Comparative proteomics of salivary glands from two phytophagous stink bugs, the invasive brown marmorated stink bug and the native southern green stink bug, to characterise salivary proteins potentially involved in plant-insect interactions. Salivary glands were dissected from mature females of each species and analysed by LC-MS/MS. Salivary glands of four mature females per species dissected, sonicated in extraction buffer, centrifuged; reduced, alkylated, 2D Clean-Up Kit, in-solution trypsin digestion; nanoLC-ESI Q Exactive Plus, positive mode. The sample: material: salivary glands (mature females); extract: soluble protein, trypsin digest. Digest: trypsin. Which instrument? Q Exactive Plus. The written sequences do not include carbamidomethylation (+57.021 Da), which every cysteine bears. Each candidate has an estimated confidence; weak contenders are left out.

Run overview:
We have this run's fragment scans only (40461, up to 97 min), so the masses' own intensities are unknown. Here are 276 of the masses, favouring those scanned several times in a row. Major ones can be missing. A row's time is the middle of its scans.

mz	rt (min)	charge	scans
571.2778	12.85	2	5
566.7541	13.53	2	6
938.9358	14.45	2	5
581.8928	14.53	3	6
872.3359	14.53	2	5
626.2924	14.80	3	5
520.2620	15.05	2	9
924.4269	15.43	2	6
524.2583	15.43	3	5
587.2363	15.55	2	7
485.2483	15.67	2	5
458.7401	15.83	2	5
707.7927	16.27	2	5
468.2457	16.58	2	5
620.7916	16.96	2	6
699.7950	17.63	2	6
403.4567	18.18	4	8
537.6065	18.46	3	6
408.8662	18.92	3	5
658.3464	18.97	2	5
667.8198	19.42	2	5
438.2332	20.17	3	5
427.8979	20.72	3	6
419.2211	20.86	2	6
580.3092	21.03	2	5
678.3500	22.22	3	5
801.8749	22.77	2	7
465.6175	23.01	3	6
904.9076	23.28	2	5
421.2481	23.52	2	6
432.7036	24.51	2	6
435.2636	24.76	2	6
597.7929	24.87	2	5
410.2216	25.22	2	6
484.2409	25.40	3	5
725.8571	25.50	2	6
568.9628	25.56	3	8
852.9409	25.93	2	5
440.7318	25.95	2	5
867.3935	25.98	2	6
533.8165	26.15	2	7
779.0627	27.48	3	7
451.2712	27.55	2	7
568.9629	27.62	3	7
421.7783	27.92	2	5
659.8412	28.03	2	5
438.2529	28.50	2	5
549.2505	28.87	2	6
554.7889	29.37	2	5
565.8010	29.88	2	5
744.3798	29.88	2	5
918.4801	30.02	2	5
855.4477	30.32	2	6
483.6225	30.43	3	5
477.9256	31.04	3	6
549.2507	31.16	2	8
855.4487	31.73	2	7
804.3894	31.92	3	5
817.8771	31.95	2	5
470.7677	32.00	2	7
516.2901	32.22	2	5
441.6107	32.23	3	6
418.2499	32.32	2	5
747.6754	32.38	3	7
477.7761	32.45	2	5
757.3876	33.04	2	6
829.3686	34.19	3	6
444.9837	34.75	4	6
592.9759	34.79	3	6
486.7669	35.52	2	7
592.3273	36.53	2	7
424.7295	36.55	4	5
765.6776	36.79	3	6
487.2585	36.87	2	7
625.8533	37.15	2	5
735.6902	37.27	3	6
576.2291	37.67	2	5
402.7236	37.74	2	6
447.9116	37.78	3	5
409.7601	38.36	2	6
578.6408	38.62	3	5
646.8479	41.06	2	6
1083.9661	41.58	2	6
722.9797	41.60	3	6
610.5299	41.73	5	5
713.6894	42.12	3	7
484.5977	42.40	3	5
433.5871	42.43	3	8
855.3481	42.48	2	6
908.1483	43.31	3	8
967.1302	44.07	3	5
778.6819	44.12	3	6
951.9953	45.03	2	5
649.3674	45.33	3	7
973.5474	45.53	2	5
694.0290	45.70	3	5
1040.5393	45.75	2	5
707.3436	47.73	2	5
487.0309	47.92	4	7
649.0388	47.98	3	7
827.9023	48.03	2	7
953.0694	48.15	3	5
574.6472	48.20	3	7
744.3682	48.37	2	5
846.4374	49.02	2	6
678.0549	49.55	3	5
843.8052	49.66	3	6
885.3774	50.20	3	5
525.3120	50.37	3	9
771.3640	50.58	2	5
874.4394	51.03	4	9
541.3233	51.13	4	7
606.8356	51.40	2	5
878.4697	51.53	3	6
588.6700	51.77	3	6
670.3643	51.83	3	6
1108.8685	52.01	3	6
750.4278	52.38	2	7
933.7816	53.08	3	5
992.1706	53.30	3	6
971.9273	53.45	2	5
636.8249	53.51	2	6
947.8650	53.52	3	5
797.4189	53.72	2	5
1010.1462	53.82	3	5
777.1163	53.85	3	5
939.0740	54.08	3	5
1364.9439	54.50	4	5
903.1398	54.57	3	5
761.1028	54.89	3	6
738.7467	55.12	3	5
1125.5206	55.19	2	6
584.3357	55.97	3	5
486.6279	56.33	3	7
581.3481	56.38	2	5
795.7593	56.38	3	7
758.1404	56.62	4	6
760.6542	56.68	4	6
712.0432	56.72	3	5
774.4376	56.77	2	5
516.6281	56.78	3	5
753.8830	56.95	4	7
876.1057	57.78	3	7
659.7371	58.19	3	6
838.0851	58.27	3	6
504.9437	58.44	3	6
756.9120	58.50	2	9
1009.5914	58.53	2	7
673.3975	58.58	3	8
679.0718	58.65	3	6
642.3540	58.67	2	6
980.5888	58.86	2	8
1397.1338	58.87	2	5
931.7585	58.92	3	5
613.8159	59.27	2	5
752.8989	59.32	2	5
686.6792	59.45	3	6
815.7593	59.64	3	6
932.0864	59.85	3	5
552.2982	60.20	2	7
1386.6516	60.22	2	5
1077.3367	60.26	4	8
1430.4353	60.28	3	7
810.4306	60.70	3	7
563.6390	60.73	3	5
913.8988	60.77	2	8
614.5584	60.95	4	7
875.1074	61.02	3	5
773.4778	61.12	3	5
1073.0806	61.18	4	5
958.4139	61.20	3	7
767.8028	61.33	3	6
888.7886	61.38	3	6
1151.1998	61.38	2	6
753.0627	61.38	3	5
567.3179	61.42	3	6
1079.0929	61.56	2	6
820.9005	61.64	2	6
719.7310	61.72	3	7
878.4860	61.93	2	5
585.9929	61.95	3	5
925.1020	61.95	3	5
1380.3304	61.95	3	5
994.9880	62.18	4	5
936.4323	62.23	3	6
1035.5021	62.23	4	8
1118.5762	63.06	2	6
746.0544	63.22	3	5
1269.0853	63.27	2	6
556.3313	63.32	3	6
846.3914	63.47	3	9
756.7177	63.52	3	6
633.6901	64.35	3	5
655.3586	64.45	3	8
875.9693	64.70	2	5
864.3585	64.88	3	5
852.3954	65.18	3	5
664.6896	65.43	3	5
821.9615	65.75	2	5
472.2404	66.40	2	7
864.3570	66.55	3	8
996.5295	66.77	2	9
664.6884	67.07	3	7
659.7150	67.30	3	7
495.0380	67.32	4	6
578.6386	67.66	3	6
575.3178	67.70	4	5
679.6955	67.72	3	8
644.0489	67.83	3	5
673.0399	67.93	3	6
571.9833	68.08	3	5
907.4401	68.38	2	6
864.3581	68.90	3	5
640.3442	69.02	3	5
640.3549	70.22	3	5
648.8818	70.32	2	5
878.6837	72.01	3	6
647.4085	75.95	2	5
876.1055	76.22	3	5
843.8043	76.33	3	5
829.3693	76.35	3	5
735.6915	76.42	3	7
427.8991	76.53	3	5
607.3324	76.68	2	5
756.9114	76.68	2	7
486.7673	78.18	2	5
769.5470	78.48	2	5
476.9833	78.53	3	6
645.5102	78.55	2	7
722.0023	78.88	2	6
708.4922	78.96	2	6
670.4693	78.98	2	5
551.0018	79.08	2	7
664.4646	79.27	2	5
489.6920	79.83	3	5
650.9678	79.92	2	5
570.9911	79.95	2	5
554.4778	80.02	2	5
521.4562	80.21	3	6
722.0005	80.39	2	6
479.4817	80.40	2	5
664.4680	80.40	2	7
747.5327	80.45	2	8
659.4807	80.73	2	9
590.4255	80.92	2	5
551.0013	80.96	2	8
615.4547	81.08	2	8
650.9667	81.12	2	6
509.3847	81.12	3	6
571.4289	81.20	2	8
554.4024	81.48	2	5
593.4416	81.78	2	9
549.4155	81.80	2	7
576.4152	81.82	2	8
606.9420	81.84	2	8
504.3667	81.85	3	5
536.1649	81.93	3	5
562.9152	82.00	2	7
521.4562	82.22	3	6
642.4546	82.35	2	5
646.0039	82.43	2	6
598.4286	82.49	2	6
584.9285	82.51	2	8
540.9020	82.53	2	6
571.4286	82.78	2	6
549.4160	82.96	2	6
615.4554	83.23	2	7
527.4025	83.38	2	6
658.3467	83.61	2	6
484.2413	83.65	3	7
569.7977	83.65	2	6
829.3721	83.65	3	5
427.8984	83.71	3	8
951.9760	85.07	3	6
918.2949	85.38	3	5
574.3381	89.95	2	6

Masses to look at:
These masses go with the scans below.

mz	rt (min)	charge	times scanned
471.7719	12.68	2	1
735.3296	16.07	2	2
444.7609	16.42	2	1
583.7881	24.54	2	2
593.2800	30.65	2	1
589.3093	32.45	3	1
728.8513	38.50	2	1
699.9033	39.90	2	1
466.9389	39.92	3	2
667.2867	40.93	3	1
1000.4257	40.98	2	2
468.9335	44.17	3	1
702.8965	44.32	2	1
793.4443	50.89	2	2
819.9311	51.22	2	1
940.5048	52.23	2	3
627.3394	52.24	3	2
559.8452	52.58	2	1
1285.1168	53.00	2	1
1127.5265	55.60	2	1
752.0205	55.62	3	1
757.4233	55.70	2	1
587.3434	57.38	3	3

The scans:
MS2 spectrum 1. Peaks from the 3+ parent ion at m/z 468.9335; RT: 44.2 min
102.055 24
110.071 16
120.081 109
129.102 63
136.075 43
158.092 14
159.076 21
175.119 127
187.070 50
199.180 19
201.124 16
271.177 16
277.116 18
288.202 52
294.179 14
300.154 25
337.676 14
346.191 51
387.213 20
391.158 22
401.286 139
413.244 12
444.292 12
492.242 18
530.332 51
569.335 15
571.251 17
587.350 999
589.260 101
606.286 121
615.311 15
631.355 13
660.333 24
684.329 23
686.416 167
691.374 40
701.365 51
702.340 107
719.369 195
Peak labels: 587.350: y5 | 719.369: b6 | 686.416: y6 | 401.286: y3 | 175.119: y1 | 606.286: b5 | 120.081: imm(F) | 702.340: b6-NH3 | 589.260: b5-NH3 | 288.202: y2 | 701.365: b6-H2O | 530.332: y4 | 187.070: internal GE | 691.374: a6 | 300.154: internal GEL | 102.055: imm(E) | 391.158: internal FEN | 159.076: internal GE-CO | 492.242: b4 | 277.116: internal FE | 271.177: y2-NH3 | 569.335: y5-H2O | 294.179: y5++ | 158.092: y1-NH3
Top candidate: SKFENLVGELIR, very high, 98%

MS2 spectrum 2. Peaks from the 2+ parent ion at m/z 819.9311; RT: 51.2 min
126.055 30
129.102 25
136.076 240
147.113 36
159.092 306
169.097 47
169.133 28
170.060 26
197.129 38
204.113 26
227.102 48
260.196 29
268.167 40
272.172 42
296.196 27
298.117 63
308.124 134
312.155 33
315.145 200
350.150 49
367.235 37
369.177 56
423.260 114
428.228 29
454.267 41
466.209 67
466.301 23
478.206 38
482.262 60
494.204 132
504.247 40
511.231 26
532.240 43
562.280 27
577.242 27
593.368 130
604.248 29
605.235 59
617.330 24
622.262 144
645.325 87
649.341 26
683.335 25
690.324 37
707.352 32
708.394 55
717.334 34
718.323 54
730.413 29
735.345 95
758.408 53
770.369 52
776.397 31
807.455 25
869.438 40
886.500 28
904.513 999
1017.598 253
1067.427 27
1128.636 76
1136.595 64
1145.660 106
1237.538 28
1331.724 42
Peak labels: none made
Top candidate: no peptide assigned

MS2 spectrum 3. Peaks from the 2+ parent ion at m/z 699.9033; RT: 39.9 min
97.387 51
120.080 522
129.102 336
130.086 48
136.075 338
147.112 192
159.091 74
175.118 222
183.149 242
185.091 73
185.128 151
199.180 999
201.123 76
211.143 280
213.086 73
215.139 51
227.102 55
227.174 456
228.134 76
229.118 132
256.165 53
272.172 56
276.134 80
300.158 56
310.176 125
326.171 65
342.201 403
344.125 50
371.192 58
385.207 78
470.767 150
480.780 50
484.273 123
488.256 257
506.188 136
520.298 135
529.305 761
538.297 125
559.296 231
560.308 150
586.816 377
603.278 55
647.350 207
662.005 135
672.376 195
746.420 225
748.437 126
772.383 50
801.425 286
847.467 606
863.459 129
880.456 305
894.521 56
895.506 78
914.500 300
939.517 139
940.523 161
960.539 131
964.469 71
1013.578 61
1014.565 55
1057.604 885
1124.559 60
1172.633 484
Peak labels: 199.180: a2 | 1057.604: y9 | 529.305: y9++ | 847.467: y7 | 1172.633: y10 | 227.174: b2 | 342.201: b3 | 586.816: y10++ | 136.075: imm(Y) | 129.102: y1-H2O | 211.143: internal PL | 183.149: internal PL-CO | 746.420: y6 | 647.350: y5 | 147.112: y1 | 520.298: y9-H2O++ | 229.118: internal LD | 960.539: y8 | 310.176: y2 | 201.123: internal TV | 213.086: internal DP | 185.091: internal DP-CO | 326.171: internal LDP | 215.139: internal LT | 480.780: y8++ | 130.086: y1-NH3
Top candidate: LLDPLTVSHLYK, very high, 99%

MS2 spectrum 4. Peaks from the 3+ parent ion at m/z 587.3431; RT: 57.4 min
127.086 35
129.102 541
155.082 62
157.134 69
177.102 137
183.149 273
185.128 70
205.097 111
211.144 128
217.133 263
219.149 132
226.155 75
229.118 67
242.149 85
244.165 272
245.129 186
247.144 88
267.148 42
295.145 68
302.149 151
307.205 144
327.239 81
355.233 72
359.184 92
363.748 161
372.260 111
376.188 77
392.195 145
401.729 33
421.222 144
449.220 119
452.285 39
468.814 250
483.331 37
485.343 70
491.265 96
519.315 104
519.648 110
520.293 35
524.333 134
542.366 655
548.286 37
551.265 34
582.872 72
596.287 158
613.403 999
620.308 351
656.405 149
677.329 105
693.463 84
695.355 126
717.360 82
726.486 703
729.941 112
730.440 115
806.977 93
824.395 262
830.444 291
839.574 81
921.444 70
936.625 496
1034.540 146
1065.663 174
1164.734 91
Peak labels: 613.403: y6 | 726.486: y7 | 542.366: y5 | 129.102: y1-H2O | 936.625: y9 | 620.308: internal PFFVE | 183.149: internal PI-CO | 244.165: y2 | 217.133: internal PF-CO | 824.395: b7 | 468.814: y9++ | 245.129: internal PF | 1065.663: y10 | 363.748: y7++ | 596.287: b5 | 302.149: b3 | 656.405: y12++ | 1034.540: b9 | 392.195: internal PFF | 307.205: y6++ | 421.222: a4 | 177.102: a2 | 524.333: y10-H2O++ | 219.149: internal FV-CO | 211.144: internal PI | 695.355: b6 | 449.220: b4 | 730.440: y13++ 13C | 729.941: y13++ | 205.097: b2 | 372.260: y3 | 519.648: y14+++ 13C | 519.315: y14+++ | 491.265: internal PFFV | 806.977: y15++ | 1164.734: y11 | 247.144: internal FV | 242.149: internal IAG | 717.360: internal PFFVEP | 839.574: y8 | 376.188: internal FVE | 226.155: y2-H2O | 355.233: y3-NH3 | 582.872: y11++ | 921.444: b8 | 185.128: internal IA | 485.343: y4 | 157.134: internal IA-CO | 295.145: internal FF | 229.118: internal VE | 155.082: internal GP | 267.148: internal FF-CO | 452.285: internal PIIAG | 127.086: internal GP-CO
Top candidate: FGPFFVEPIIAGLKPK, very high, 99%

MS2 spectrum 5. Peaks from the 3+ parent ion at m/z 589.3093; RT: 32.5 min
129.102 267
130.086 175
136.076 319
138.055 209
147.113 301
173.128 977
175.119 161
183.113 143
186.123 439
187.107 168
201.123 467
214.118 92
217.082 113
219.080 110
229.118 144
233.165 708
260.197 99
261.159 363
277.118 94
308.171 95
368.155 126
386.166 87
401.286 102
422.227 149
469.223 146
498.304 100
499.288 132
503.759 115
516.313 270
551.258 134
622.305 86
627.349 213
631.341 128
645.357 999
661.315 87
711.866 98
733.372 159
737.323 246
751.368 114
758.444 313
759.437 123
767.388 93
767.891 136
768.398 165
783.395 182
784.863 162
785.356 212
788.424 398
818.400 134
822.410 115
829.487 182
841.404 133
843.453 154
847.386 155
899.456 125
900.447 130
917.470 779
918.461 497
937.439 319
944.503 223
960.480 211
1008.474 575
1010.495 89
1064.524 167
Peak labels: 645.357: y5 | 173.128: a2 | 1008.474: b10 | 201.123: b2 | 937.439: b9 | 758.444: y6 | 147.113: y1 | 516.313: y4 | 129.102: y1-H2O | 944.503: y8 | 627.349: y5-H2O | 783.395: y14++ | 130.086: y1-NH3 | 469.223: b9++ | 183.113: b2-H2O | 499.288: y4-NH3 | 368.155: internal EQQ-H2O | 822.410: b8 | 751.368: b7 | 498.304: y4-H2O | 260.197: y2 | 308.171: internal GLH | 386.166: internal EQQ
Top candidate: SLGLHNEADAIEQQIK, very high, 99%

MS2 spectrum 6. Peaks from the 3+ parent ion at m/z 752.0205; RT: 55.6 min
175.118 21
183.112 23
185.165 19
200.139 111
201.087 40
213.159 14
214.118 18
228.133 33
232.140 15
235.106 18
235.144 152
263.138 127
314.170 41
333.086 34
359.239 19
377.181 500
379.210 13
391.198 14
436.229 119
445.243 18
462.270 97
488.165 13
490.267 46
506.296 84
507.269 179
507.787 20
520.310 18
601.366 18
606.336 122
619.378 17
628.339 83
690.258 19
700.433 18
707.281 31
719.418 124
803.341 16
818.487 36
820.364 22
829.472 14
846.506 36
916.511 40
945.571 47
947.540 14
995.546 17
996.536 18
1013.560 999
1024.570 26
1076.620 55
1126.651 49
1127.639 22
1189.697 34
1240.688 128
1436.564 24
Peak labels: 507.269: y5 | 719.418: y7 | 606.336: y6 | 436.229: y4 | 818.487: y8 | 333.086: b3 | 228.133: internal VAG | 707.281: b6 | 1436.564: b12 | 820.364: b7 | 175.118: y1 | 690.258: b6-NH3 | 803.341: b7-NH3 | 232.140: y2 | 947.540: y9 | 488.165: internal EEND | 379.210: y3
Top candidate: DGCLNFIEENDEVLVAGFGR, very high, 99%

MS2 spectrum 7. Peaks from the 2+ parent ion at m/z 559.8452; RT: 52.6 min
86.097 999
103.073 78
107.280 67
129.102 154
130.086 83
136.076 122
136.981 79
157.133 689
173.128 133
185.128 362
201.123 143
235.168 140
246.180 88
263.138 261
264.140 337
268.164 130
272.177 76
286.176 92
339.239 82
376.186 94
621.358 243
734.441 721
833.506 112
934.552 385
Peak labels: 86.097: imm(L/I) | 734.441: y6 | 157.133: a2 | 934.552: y8 | 185.128: b2 | 621.358: y5 | 129.102: y1-H2O | 201.123: internal TV | 173.128: internal TV-CO | 268.164: b3-H2O | 833.506: y7 | 376.186: internal LFD | 286.176: b3 | 246.180: y2 | 130.086: y1-NH3
Top candidate: ALTVLFDIVK, very high, 99%

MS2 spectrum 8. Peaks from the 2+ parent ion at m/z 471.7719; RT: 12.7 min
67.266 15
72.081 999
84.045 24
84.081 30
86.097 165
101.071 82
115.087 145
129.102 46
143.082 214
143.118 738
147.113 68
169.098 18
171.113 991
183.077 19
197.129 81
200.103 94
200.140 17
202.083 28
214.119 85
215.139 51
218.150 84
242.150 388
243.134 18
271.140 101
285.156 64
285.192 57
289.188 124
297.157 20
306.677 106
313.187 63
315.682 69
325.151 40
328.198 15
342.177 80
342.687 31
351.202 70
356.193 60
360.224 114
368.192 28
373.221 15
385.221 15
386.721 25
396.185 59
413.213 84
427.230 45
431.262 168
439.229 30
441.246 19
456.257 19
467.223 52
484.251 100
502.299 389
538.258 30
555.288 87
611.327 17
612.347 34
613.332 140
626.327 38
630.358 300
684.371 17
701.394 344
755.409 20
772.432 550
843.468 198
Peak labels: 72.081: imm(V) | 171.113: b2 | 143.118: a2 | 772.432: y9 | 502.299: y6 | 242.150: b3 | 701.394: y8 | 630.358: y7 | 143.082: internal AA | 843.468: y10 | 431.262: y5 | 115.087: internal AA-CO | 613.332: y7-NH3 | 289.188: y3 | 360.224: y4 | 271.140: internal AAQ | 200.103: internal AQ | 214.119: internal AAA | 218.150: y2 | 101.071: imm(Q) | 342.177: internal AAAQ | 351.202: y8++ | 315.682: y7++ | 147.113: y1 | 285.156: internal AAAA | 313.187: b4 | 285.192: a4 | 129.102: y1-H2O | 342.687: y8-NH3++ | 84.081: imm(K-NH3) | 386.721: y9++ | 84.045: imm(Q-NH3) | 755.409: y9-NH3 | 441.246: b5 | 200.140: y2-H2O | 684.371: y8-NH3
Top candidate: VAAAQAAAAAK, very high, 99%

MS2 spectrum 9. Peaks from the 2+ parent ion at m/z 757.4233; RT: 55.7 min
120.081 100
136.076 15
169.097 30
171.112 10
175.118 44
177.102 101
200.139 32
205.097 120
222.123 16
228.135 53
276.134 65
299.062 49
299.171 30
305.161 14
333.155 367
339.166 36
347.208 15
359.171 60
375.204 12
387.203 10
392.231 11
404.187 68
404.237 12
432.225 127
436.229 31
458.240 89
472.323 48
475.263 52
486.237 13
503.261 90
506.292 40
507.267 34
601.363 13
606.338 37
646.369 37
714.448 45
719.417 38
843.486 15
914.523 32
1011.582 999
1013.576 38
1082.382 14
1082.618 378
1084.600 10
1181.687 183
Peak labels: 1011.582: y9 | 1082.618: y10 | 333.155: b3 | 1181.687: y11 | 432.225: b4 | 205.097: b2 | 177.102: a2 | 120.081: imm(F) | 503.261: b5 | 276.134: internal FQ | 228.135: internal QV | 475.263: a5 | 472.323: y4 | 714.448: y6 | 175.118: y1 | 506.292: y9++ | 646.369: y12-H2O++ | 200.139: internal QV-CO | 914.523: y8 | 169.097: internal AP | 299.171: internal QVA | 843.486: y7 | 305.161: a3 | 486.237: b5-NH3 | 601.363: y5 | 375.204: internal FQV | 171.112: internal VA
Top candidate: GFQVAPAELEALLR, very high, 99%

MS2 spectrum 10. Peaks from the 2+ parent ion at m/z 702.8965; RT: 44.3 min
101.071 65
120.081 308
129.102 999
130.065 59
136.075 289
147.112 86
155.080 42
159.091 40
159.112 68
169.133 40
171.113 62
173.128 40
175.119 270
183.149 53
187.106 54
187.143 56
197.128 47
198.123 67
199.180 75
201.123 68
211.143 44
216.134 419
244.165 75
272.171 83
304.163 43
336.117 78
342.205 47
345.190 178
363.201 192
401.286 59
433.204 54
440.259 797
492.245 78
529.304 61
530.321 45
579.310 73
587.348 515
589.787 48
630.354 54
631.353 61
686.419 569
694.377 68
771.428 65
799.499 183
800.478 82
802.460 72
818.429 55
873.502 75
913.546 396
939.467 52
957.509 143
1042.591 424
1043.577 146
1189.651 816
The same neutral mass as scan 1, at another charge and at about the same time. Shared peaks include that scan's b4, y1, y3, y4, y5 and y6.
Peak labels: 1189.651: y10 | 686.419: y6 | 587.348: y5 | 1042.591: y9 | 216.134: b2 | 913.546: y8 | 120.081: imm(F) | 175.119: y1 | 363.201: b3 | 799.499: y7 | 345.190: b3-H2O | 492.245: b4 | 694.377: precursor-NH3++ | 198.123: b2-H2O | 401.286: y3 | 818.429: b7 | 530.321: y4
Top candidate: SKFENLVGELIR, very high, 99%

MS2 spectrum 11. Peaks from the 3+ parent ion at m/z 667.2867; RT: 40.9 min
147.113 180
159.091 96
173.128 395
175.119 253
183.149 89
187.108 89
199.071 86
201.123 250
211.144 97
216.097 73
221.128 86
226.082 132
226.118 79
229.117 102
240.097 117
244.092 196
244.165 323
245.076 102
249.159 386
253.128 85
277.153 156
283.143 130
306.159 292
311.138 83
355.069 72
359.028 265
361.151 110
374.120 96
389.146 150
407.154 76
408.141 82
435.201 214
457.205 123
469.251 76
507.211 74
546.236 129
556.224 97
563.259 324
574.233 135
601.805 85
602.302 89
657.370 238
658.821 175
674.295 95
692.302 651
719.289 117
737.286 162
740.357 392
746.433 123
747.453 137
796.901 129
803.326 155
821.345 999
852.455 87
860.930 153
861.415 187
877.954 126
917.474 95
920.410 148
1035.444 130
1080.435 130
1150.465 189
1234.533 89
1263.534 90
Peak labels: 821.345: y6 | 692.302: y5 | 173.128: a2 | 249.159: internal YL-CO | 563.259: y4 | 306.159: y2 | 175.119: y1 | 201.123: b2 | 435.201: y3 | 1150.465: y9 | 277.153: internal YL | 803.326: y6-H2O | 389.146: internal QEM | 920.410: y7 | 574.233: b5 | 1035.444: y8 | 1080.435: b9 | 546.236: y4-NH3 | 719.289: b6-H2O | 229.117: internal LD | 245.076: internal ED | 556.224: b5-H2O | 374.120: internal EDE | 674.295: y5-H2O | 408.141: internal DEY | 507.211: internal YLDD
Top candidate: SLEDEYLDDVEEQEMR, very high, 99%

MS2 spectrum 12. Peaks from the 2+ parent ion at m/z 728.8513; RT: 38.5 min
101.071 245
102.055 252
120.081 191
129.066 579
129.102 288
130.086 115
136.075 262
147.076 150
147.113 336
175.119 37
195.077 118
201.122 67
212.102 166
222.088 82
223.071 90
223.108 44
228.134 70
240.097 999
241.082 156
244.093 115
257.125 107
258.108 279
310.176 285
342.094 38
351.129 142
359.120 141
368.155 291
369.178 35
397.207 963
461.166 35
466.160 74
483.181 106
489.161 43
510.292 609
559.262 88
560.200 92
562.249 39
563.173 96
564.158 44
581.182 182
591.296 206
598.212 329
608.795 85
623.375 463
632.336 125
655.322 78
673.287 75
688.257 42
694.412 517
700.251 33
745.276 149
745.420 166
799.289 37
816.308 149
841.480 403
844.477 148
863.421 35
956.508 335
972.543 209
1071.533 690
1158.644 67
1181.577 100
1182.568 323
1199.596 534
Peak labels: 240.097: b2-H2O | 397.207: y3 | 1071.533: y9 | 510.292: y4 | 1199.596: y10 | 694.412: y6 | 623.375: y5 | 841.480: y7 | 147.113: y1 | 956.508: y8 | 598.212: b5-H2O | 1182.568: y10-NH3 | 368.155: b3-H2O | 129.102: y1-H2O | 310.176: y2 | 258.108: b2 | 136.075: imm(Y) | 102.055: a1 | 101.071: imm(Q) | 591.296: y10-H2O++ | 120.081: imm(F) | 241.082: b2-NH3 | 745.276: b6-H2O | 816.308: b7-H2O | 359.120: internal QDD | 130.086: y1-NH3 | 244.093: internal QD | 257.125: internal QQ | 483.181: b4-H2O | 1181.577: y10-H2O | 655.322: y11-H2O++ | 201.122: internal LS
Top candidate: EQQDDFALLSYK, very high, 99%

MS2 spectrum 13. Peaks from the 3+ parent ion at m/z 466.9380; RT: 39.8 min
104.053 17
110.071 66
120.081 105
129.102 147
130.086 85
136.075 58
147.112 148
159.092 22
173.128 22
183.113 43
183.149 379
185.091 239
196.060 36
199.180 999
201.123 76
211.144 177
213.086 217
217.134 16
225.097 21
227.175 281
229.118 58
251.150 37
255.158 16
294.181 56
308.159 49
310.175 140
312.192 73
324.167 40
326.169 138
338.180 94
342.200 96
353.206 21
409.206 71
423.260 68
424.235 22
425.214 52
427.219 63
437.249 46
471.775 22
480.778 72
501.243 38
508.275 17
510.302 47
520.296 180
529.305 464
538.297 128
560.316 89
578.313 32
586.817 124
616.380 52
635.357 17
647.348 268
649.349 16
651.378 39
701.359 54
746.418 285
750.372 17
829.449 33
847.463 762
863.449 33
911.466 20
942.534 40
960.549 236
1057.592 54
The same neutral mass as scan 3, at another charge and at about the same time. Recurring here: that scan's y5, y6, y7, y8, y8++, y9, y9++ and y10++.
Peak labels: 199.180: a2 | 847.463: y7 | 529.305: y9++ | 183.149: internal PL-CO | 746.418: y6 | 227.175: b2 | 647.348: y5 | 185.091: internal DP-CO | 960.549: y8 | 213.086: internal DP | 520.296: y9-H2O++ | 211.144: internal PL | 147.112: y1 | 129.102: y1-H2O | 310.175: y2 | 326.169: internal LDP | 586.817: y10++ | 342.200: b3 | 338.180: internal SHL | 560.316: y4 | 130.086: y1-NH3 | 201.123: internal TV | 312.192: internal PLT | 480.778: y8++ | 423.260: y3 | 110.071: imm(H) | 427.219: internal DPLT | 136.075: imm(Y) | 229.118: internal LD | 294.181: internal PLT-H2O | 1057.592: y9 | 425.214: internal TVSH | 437.249: internal VSHL | 183.113: internal TV-H2O | 942.534: y8-H2O | 324.167: internal VSH | 501.243: internal SHLY | 251.150: internal HL | 829.449: y7-H2O | 173.128: internal TV-CO | 471.775: y8-H2O++ | 424.235: y7++ | 353.206: y9+++ | 225.097: internal SH
Top candidate: LLDPLTVSHLYK, very high, 99%

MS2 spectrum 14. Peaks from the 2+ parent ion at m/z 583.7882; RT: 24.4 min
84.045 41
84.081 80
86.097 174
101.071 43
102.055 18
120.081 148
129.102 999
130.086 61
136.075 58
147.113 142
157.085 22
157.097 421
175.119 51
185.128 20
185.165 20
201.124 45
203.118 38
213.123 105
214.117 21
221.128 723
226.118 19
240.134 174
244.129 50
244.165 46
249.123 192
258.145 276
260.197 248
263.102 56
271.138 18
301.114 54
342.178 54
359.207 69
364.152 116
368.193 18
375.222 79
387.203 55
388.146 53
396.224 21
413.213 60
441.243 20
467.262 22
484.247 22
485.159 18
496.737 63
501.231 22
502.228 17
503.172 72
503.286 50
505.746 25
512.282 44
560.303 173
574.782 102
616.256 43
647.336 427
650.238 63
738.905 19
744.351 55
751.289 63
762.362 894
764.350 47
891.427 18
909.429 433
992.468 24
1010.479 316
Peak labels: none made
Top candidate: none found

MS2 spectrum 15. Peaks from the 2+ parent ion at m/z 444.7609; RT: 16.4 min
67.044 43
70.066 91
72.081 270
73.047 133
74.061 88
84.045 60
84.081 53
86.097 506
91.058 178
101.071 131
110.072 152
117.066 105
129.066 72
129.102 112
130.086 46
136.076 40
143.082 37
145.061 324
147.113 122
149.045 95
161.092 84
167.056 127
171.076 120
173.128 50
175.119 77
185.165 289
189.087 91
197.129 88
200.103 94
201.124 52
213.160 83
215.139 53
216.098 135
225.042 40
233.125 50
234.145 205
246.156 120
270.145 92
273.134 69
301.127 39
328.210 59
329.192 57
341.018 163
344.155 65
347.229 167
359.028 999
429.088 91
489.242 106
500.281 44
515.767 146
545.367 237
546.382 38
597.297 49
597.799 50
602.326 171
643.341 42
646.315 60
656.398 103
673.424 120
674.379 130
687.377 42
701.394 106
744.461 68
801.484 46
Peak labels: 86.097: imm(L/I) | 145.061: b2 | 72.081: imm(V) | 545.367: y5 | 234.145: y2 | 347.229: y3 | 216.098: b3 | 101.071: imm(Q) | 147.113: y1 | 673.424: y6 | 129.102: y1-H2O | 117.066: a2 | 656.398: y6-NH3 | 744.461: y7 | 344.155: b4 | 84.045: imm(Q-NH3) | 328.210: y6-H2O++ | 215.139: y4-NH3++ | 84.081: imm(K-NH3) | 801.484: y8 | 130.086: y1-NH3
Top candidate: SGAQVVLSK, very high, 99%

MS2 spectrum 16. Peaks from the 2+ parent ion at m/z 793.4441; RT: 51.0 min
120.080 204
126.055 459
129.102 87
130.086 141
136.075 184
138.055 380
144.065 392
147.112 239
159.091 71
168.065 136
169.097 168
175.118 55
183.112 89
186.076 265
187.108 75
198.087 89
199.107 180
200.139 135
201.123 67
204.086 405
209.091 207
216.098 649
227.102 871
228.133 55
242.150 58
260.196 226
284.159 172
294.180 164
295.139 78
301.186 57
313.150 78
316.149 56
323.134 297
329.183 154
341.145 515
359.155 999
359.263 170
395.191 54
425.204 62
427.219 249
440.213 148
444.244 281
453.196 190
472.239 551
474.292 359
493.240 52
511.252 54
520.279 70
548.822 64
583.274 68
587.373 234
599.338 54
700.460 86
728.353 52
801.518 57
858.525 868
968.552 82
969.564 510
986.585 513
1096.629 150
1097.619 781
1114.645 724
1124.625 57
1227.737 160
Peak labels: 359.155: b3 | 227.102: b2-H2O | 858.525: y8 | 1097.619: y10-NH3 | 1114.645: y10 | 216.098: internal TN | 472.239: b4 | 341.145: b3-H2O | 986.585: y9 | 969.564: y9-NH3 | 144.065: b1 | 474.292: y4 | 444.244: a4 | 147.112: y1 | 587.373: y5 | 260.196: y2 | 359.263: y3 | 1227.737: y11 | 329.183: internal TNI | 1096.629: y10-H2O | 130.086: y1-NH3 | 200.139: internal NI-CO | 198.087: internal TN-H2O | 129.102: y1-H2O | 700.460: y6 | 583.274: b5-NH3 | 548.822: y10-H2O++ | 242.150: internal IQ | 228.133: internal NI | 728.353: b6
Top candidate: [Acetyl]-TTNIQQGTLLDVLK, very high, 99%

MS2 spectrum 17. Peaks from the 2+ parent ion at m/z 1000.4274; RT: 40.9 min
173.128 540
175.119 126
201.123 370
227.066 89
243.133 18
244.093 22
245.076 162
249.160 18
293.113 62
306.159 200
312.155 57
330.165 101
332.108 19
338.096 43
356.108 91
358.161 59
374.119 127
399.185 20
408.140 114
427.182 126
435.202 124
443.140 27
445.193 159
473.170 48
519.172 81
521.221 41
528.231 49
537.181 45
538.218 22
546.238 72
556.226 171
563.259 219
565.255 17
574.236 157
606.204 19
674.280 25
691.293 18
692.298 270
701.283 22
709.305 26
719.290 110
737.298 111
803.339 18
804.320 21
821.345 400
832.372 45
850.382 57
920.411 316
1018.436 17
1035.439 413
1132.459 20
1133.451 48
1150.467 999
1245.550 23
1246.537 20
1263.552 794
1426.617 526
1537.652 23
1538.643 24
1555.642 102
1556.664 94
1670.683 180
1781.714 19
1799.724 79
Same neutral mass as scan 11, at another charge and at about the same time. Recurring here: scan 11's y2, y3, y4, y5, y6, y7, y8 and y9.
Peak labels: 1150.467: y9 | 1263.552: y10 | 173.128: a2 | 1426.617: y11 | 1035.439: y8 | 821.345: y6 | 201.123: b2 | 920.411: y7 | 692.298: y5 | 563.259: y4 | 306.159: y2 | 1670.683: y13 | 556.226: b5-H2O | 245.076: internal ED | 445.193: b4 | 574.236: b5 | 374.119: internal EDE | 175.119: y1 | 427.182: b4-H2O | 435.202: y3 | 408.140: internal DEY | 737.298: b6 | 719.290: b6-H2O | 330.165: b3 | 356.108: internal EDE-H2O | 227.066: internal ED-H2O | 1799.724: y14 | 546.238: y4-NH3 | 293.113: internal EY | 358.161: internal LED | 850.382: b7 | 312.155: b3-H2O | 1133.451: y9-NH3 | 832.372: b7-H2O | 537.181: internal EDEY | 521.221: internal DEYL | 709.305: a6 | 1538.643: y12-NH3 | 1245.550: y10-H2O | 1537.652: y12-H2O | 804.320: y6-NH3 | 1132.459: y9-H2O | 1781.714: y14-H2O | 803.339: y6-H2O | 243.133: internal LE
Top candidate: SLEDEYLDDVEEQEMR, very high, 99%

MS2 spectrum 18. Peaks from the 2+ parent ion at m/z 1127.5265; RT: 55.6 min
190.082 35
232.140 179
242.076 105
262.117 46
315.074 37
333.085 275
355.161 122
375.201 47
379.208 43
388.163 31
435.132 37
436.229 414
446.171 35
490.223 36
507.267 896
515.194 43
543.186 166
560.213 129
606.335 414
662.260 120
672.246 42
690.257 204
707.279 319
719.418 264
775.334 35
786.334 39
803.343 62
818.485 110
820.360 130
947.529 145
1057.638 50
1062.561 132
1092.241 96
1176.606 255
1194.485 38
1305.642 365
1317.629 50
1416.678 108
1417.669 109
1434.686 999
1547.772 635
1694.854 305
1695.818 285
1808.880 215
The same neutral mass as scan 6, at another charge and at about the same time. Recurring here: that scan's y2, y3, y4, y5, y6, y7, y8 and y9.
Peak labels: 1434.686: y13 | 507.267: y5 | 1547.772: y14 | 606.335: y6 | 436.229: y4 | 1305.642: y12 | 707.279: b6 | 1694.854: y15 | 333.085: b3 | 719.418: y7 | 1176.606: y11 | 1808.880: y16 | 690.257: b6-NH3 | 232.140: y2 | 543.186: b5-NH3 | 947.529: y9 | 1062.561: y10 | 820.360: b7 | 560.213: b5 | 818.485: y8 | 1417.669: y13-NH3 | 1416.678: y13-H2O | 803.343: b7-NH3 | 375.201: internal LNF | 262.117: internal NF | 379.208: y3 | 315.074: b3-H2O | 446.171: b4 | 388.163: internal CLN
Top candidate: DGCLNFIEENDEVLVAGFGR, very high, 99%

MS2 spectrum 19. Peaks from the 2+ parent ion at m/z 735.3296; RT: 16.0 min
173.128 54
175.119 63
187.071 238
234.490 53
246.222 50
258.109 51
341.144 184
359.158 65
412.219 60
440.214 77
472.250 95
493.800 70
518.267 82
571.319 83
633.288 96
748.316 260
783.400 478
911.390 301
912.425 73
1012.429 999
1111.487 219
Peak labels: 1012.429: y9 | 911.390: y8 | 748.316: y7 | 187.071: b2 | 1111.487: y10 | 341.144: b4-H2O | 633.288: y6 | 518.267: y5 | 440.214: b5-H2O | 359.158: b4 | 175.119: y1 | 258.109: b3
Top candidate: GEATVTYDDSNAAR, very high, 99%

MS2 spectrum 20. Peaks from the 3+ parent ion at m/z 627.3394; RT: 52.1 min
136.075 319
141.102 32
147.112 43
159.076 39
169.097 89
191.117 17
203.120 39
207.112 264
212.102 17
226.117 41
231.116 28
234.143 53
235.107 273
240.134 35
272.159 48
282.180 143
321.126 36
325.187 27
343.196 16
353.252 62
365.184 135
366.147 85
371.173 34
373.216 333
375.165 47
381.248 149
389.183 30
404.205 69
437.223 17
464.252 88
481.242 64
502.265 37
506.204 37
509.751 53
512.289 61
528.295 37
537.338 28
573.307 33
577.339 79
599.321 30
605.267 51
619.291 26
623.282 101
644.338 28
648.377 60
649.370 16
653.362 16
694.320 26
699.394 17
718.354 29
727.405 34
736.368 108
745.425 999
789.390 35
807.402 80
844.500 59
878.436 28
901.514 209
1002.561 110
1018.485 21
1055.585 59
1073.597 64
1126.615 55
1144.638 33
Peak labels: 745.425: y7 | 373.216: y7++ | 136.075: imm(Y) | 235.107: b2 | 207.112: a2 | 901.514: y9 | 381.248: internal VPAL | 282.180: internal PAL | 365.184: y3 | 1002.561: y10 | 736.368: b7 | 623.282: b6 | 169.097: internal PA | 464.252: y4 | 366.147: b3 | 807.402: b8 | 577.339: y5 | 1073.597: y11 | 512.289: internal PALVM | 648.377: y6 | 1055.585: y11-H2O | 844.500: y8 | 1126.615: y12-H2O | 234.143: y2 | 605.267: b6-H2O | 272.159: internal SAI | 147.112: y1 | 203.120: internal MV-CO | 159.076: internal SA | 528.295: y11-H2O++ | 789.390: b8-H2O | 1144.638: y12 | 141.102: internal PA-CO | 389.183: internal AMVS | 599.321: internal PALVMS | 718.354: b7-H2O | 231.116: internal MV | 878.436: b9 | 325.187: internal GVPA | 699.394: y15-H2O++ | 343.196: internal SAIA
Top candidate: YAMVSAIAATGVPALVMSK, very high, 99%

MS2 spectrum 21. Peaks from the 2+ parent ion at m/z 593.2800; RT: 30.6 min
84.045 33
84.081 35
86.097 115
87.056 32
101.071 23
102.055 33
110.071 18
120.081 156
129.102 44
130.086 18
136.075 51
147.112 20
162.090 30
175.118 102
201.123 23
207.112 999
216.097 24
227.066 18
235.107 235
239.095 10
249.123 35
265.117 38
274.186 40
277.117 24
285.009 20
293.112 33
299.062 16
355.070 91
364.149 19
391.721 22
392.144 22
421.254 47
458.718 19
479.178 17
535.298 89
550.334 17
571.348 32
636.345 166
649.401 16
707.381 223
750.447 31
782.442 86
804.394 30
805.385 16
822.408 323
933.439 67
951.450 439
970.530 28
Peak labels: 207.112: a2 | 951.450: y8 | 822.408: y7 | 235.107: b2 | 707.381: y6 | 636.345: y5 | 120.081: imm(F) | 175.118: y1 | 535.298: y4 | 933.439: y8-H2O | 421.254: y3 | 274.186: y2 | 249.123: internal FE-CO | 102.055: imm(E) | 84.045: imm(E-H2O) | 87.056: imm(N) | 804.394: y7-H2O | 216.097: internal TN | 277.117: internal FE | 392.144: internal FED | 364.149: b3 | 479.178: b4 | 805.385: y7-NH3
Top candidate: SFEDATNFVR, very high, 99%

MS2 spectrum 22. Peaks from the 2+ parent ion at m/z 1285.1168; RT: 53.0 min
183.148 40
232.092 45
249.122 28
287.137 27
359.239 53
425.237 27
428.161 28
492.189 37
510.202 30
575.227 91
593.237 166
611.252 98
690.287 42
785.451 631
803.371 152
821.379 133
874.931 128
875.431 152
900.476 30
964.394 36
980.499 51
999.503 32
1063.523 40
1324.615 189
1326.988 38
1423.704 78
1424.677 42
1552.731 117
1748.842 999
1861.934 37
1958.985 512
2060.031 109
Peak labels: 1748.842: y15 | 785.451: y7 | 1958.985: y17 | 1324.615: y11 | 593.237: b6-H2O | 803.371: b8-H2O | 875.431: y15++ 13C | 821.379: b8 | 874.931: y15++ | 1552.731: y13 | 2060.031: y18 | 611.252: b6 | 359.239: y3 | 232.092: b3 | 690.287: b7-H2O | 492.189: b5-H2O | 1861.934: y16 | 999.503: b10-H2O | 510.202: b5 | 900.476: y8 | 249.122: internal FT | 425.237: internal PVEV
Top candidate: SGSMFTPIPVEVTCYDPETVALR, very high, 99%

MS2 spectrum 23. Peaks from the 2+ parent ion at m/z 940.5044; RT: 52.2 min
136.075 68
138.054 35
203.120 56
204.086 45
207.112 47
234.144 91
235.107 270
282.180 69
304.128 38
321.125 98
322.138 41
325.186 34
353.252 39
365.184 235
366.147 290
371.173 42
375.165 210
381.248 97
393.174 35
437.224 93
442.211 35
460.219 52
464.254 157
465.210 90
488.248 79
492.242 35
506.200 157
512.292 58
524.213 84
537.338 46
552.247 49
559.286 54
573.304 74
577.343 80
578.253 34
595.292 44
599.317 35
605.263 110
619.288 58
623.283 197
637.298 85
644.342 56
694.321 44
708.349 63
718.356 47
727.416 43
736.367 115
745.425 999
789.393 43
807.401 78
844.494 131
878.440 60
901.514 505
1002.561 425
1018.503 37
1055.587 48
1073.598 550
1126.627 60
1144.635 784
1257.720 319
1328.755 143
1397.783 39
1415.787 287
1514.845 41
Same neutral mass as scan 20, in a different charge state and at about the same time. The peaks in common include that scan's y3, y4, y7, y8, y9, y10, y11 and y12.
Peak labels: 745.425: y7 | 1144.635: y12 | 1073.598: y11 | 901.514: y9 | 1002.561: y10 | 1257.720: y13 | 366.147: b3 | 1415.787: y15 | 235.107: b2 | 365.184: y3 | 623.283: b6 | 464.254: y4 | 1328.755: y14 | 844.494: y8 | 736.367: b7 | 381.248: internal VPAL | 234.144: y2 | 465.210: b4 | 807.401: b8 | 282.180: internal PAL | 136.075: imm(Y) | 1126.627: y12-H2O | 878.440: b9 | 512.292: internal PALVM | 552.247: b5 | 1055.587: y11-H2O | 718.356: b7-H2O | 207.112: a2 | 595.292: a6 | 789.393: b8-H2O | 727.416: y7-H2O | 1514.845: y16 | 1397.783: y15-H2O | 1018.503: b11-H2O | 599.317: internal PALVMS | 325.186: internal GVPA
Top candidate: YAMVSAIAATGVPALVMSK, very high, 99%

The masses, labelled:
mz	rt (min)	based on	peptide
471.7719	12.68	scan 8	VAAAQAAAAAK
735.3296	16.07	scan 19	GEATVTYDDSNAAR
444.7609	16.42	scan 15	SGAQVVLSK
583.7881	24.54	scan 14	not assigned
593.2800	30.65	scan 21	SFEDATNFVR
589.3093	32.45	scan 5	SLGLHNEADAIEQQIK
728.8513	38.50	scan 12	EQQDDFALLSYK
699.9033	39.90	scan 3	LLDPLTVSHLYK
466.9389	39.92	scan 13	LLDPLTVSHLYK
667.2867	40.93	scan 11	SLEDEYLDDVEEQEMR
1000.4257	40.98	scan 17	SLEDEYLDDVEEQEMR
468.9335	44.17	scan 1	SKFENLVGELIR
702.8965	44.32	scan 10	SKFENLVGELIR
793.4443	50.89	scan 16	[Acetyl]-TTNIQQGTLLDVLK
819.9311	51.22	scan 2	not assigned
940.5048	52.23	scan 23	YAMVSAIAATGVPALVMSK
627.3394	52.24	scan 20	YAMVSAIAATGVPALVMSK
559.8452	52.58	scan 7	ALTVLFDIVK
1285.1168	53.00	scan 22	SGSMFTPIPVEVTCYDPETVALR
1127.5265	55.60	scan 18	DGCLNFIEENDEVLVAGFGR
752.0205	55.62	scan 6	DGCLNFIEENDEVLVAGFGR
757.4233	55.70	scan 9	GFQVAPAELEALLR
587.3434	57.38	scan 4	FGPFFVEPIIAGLKPK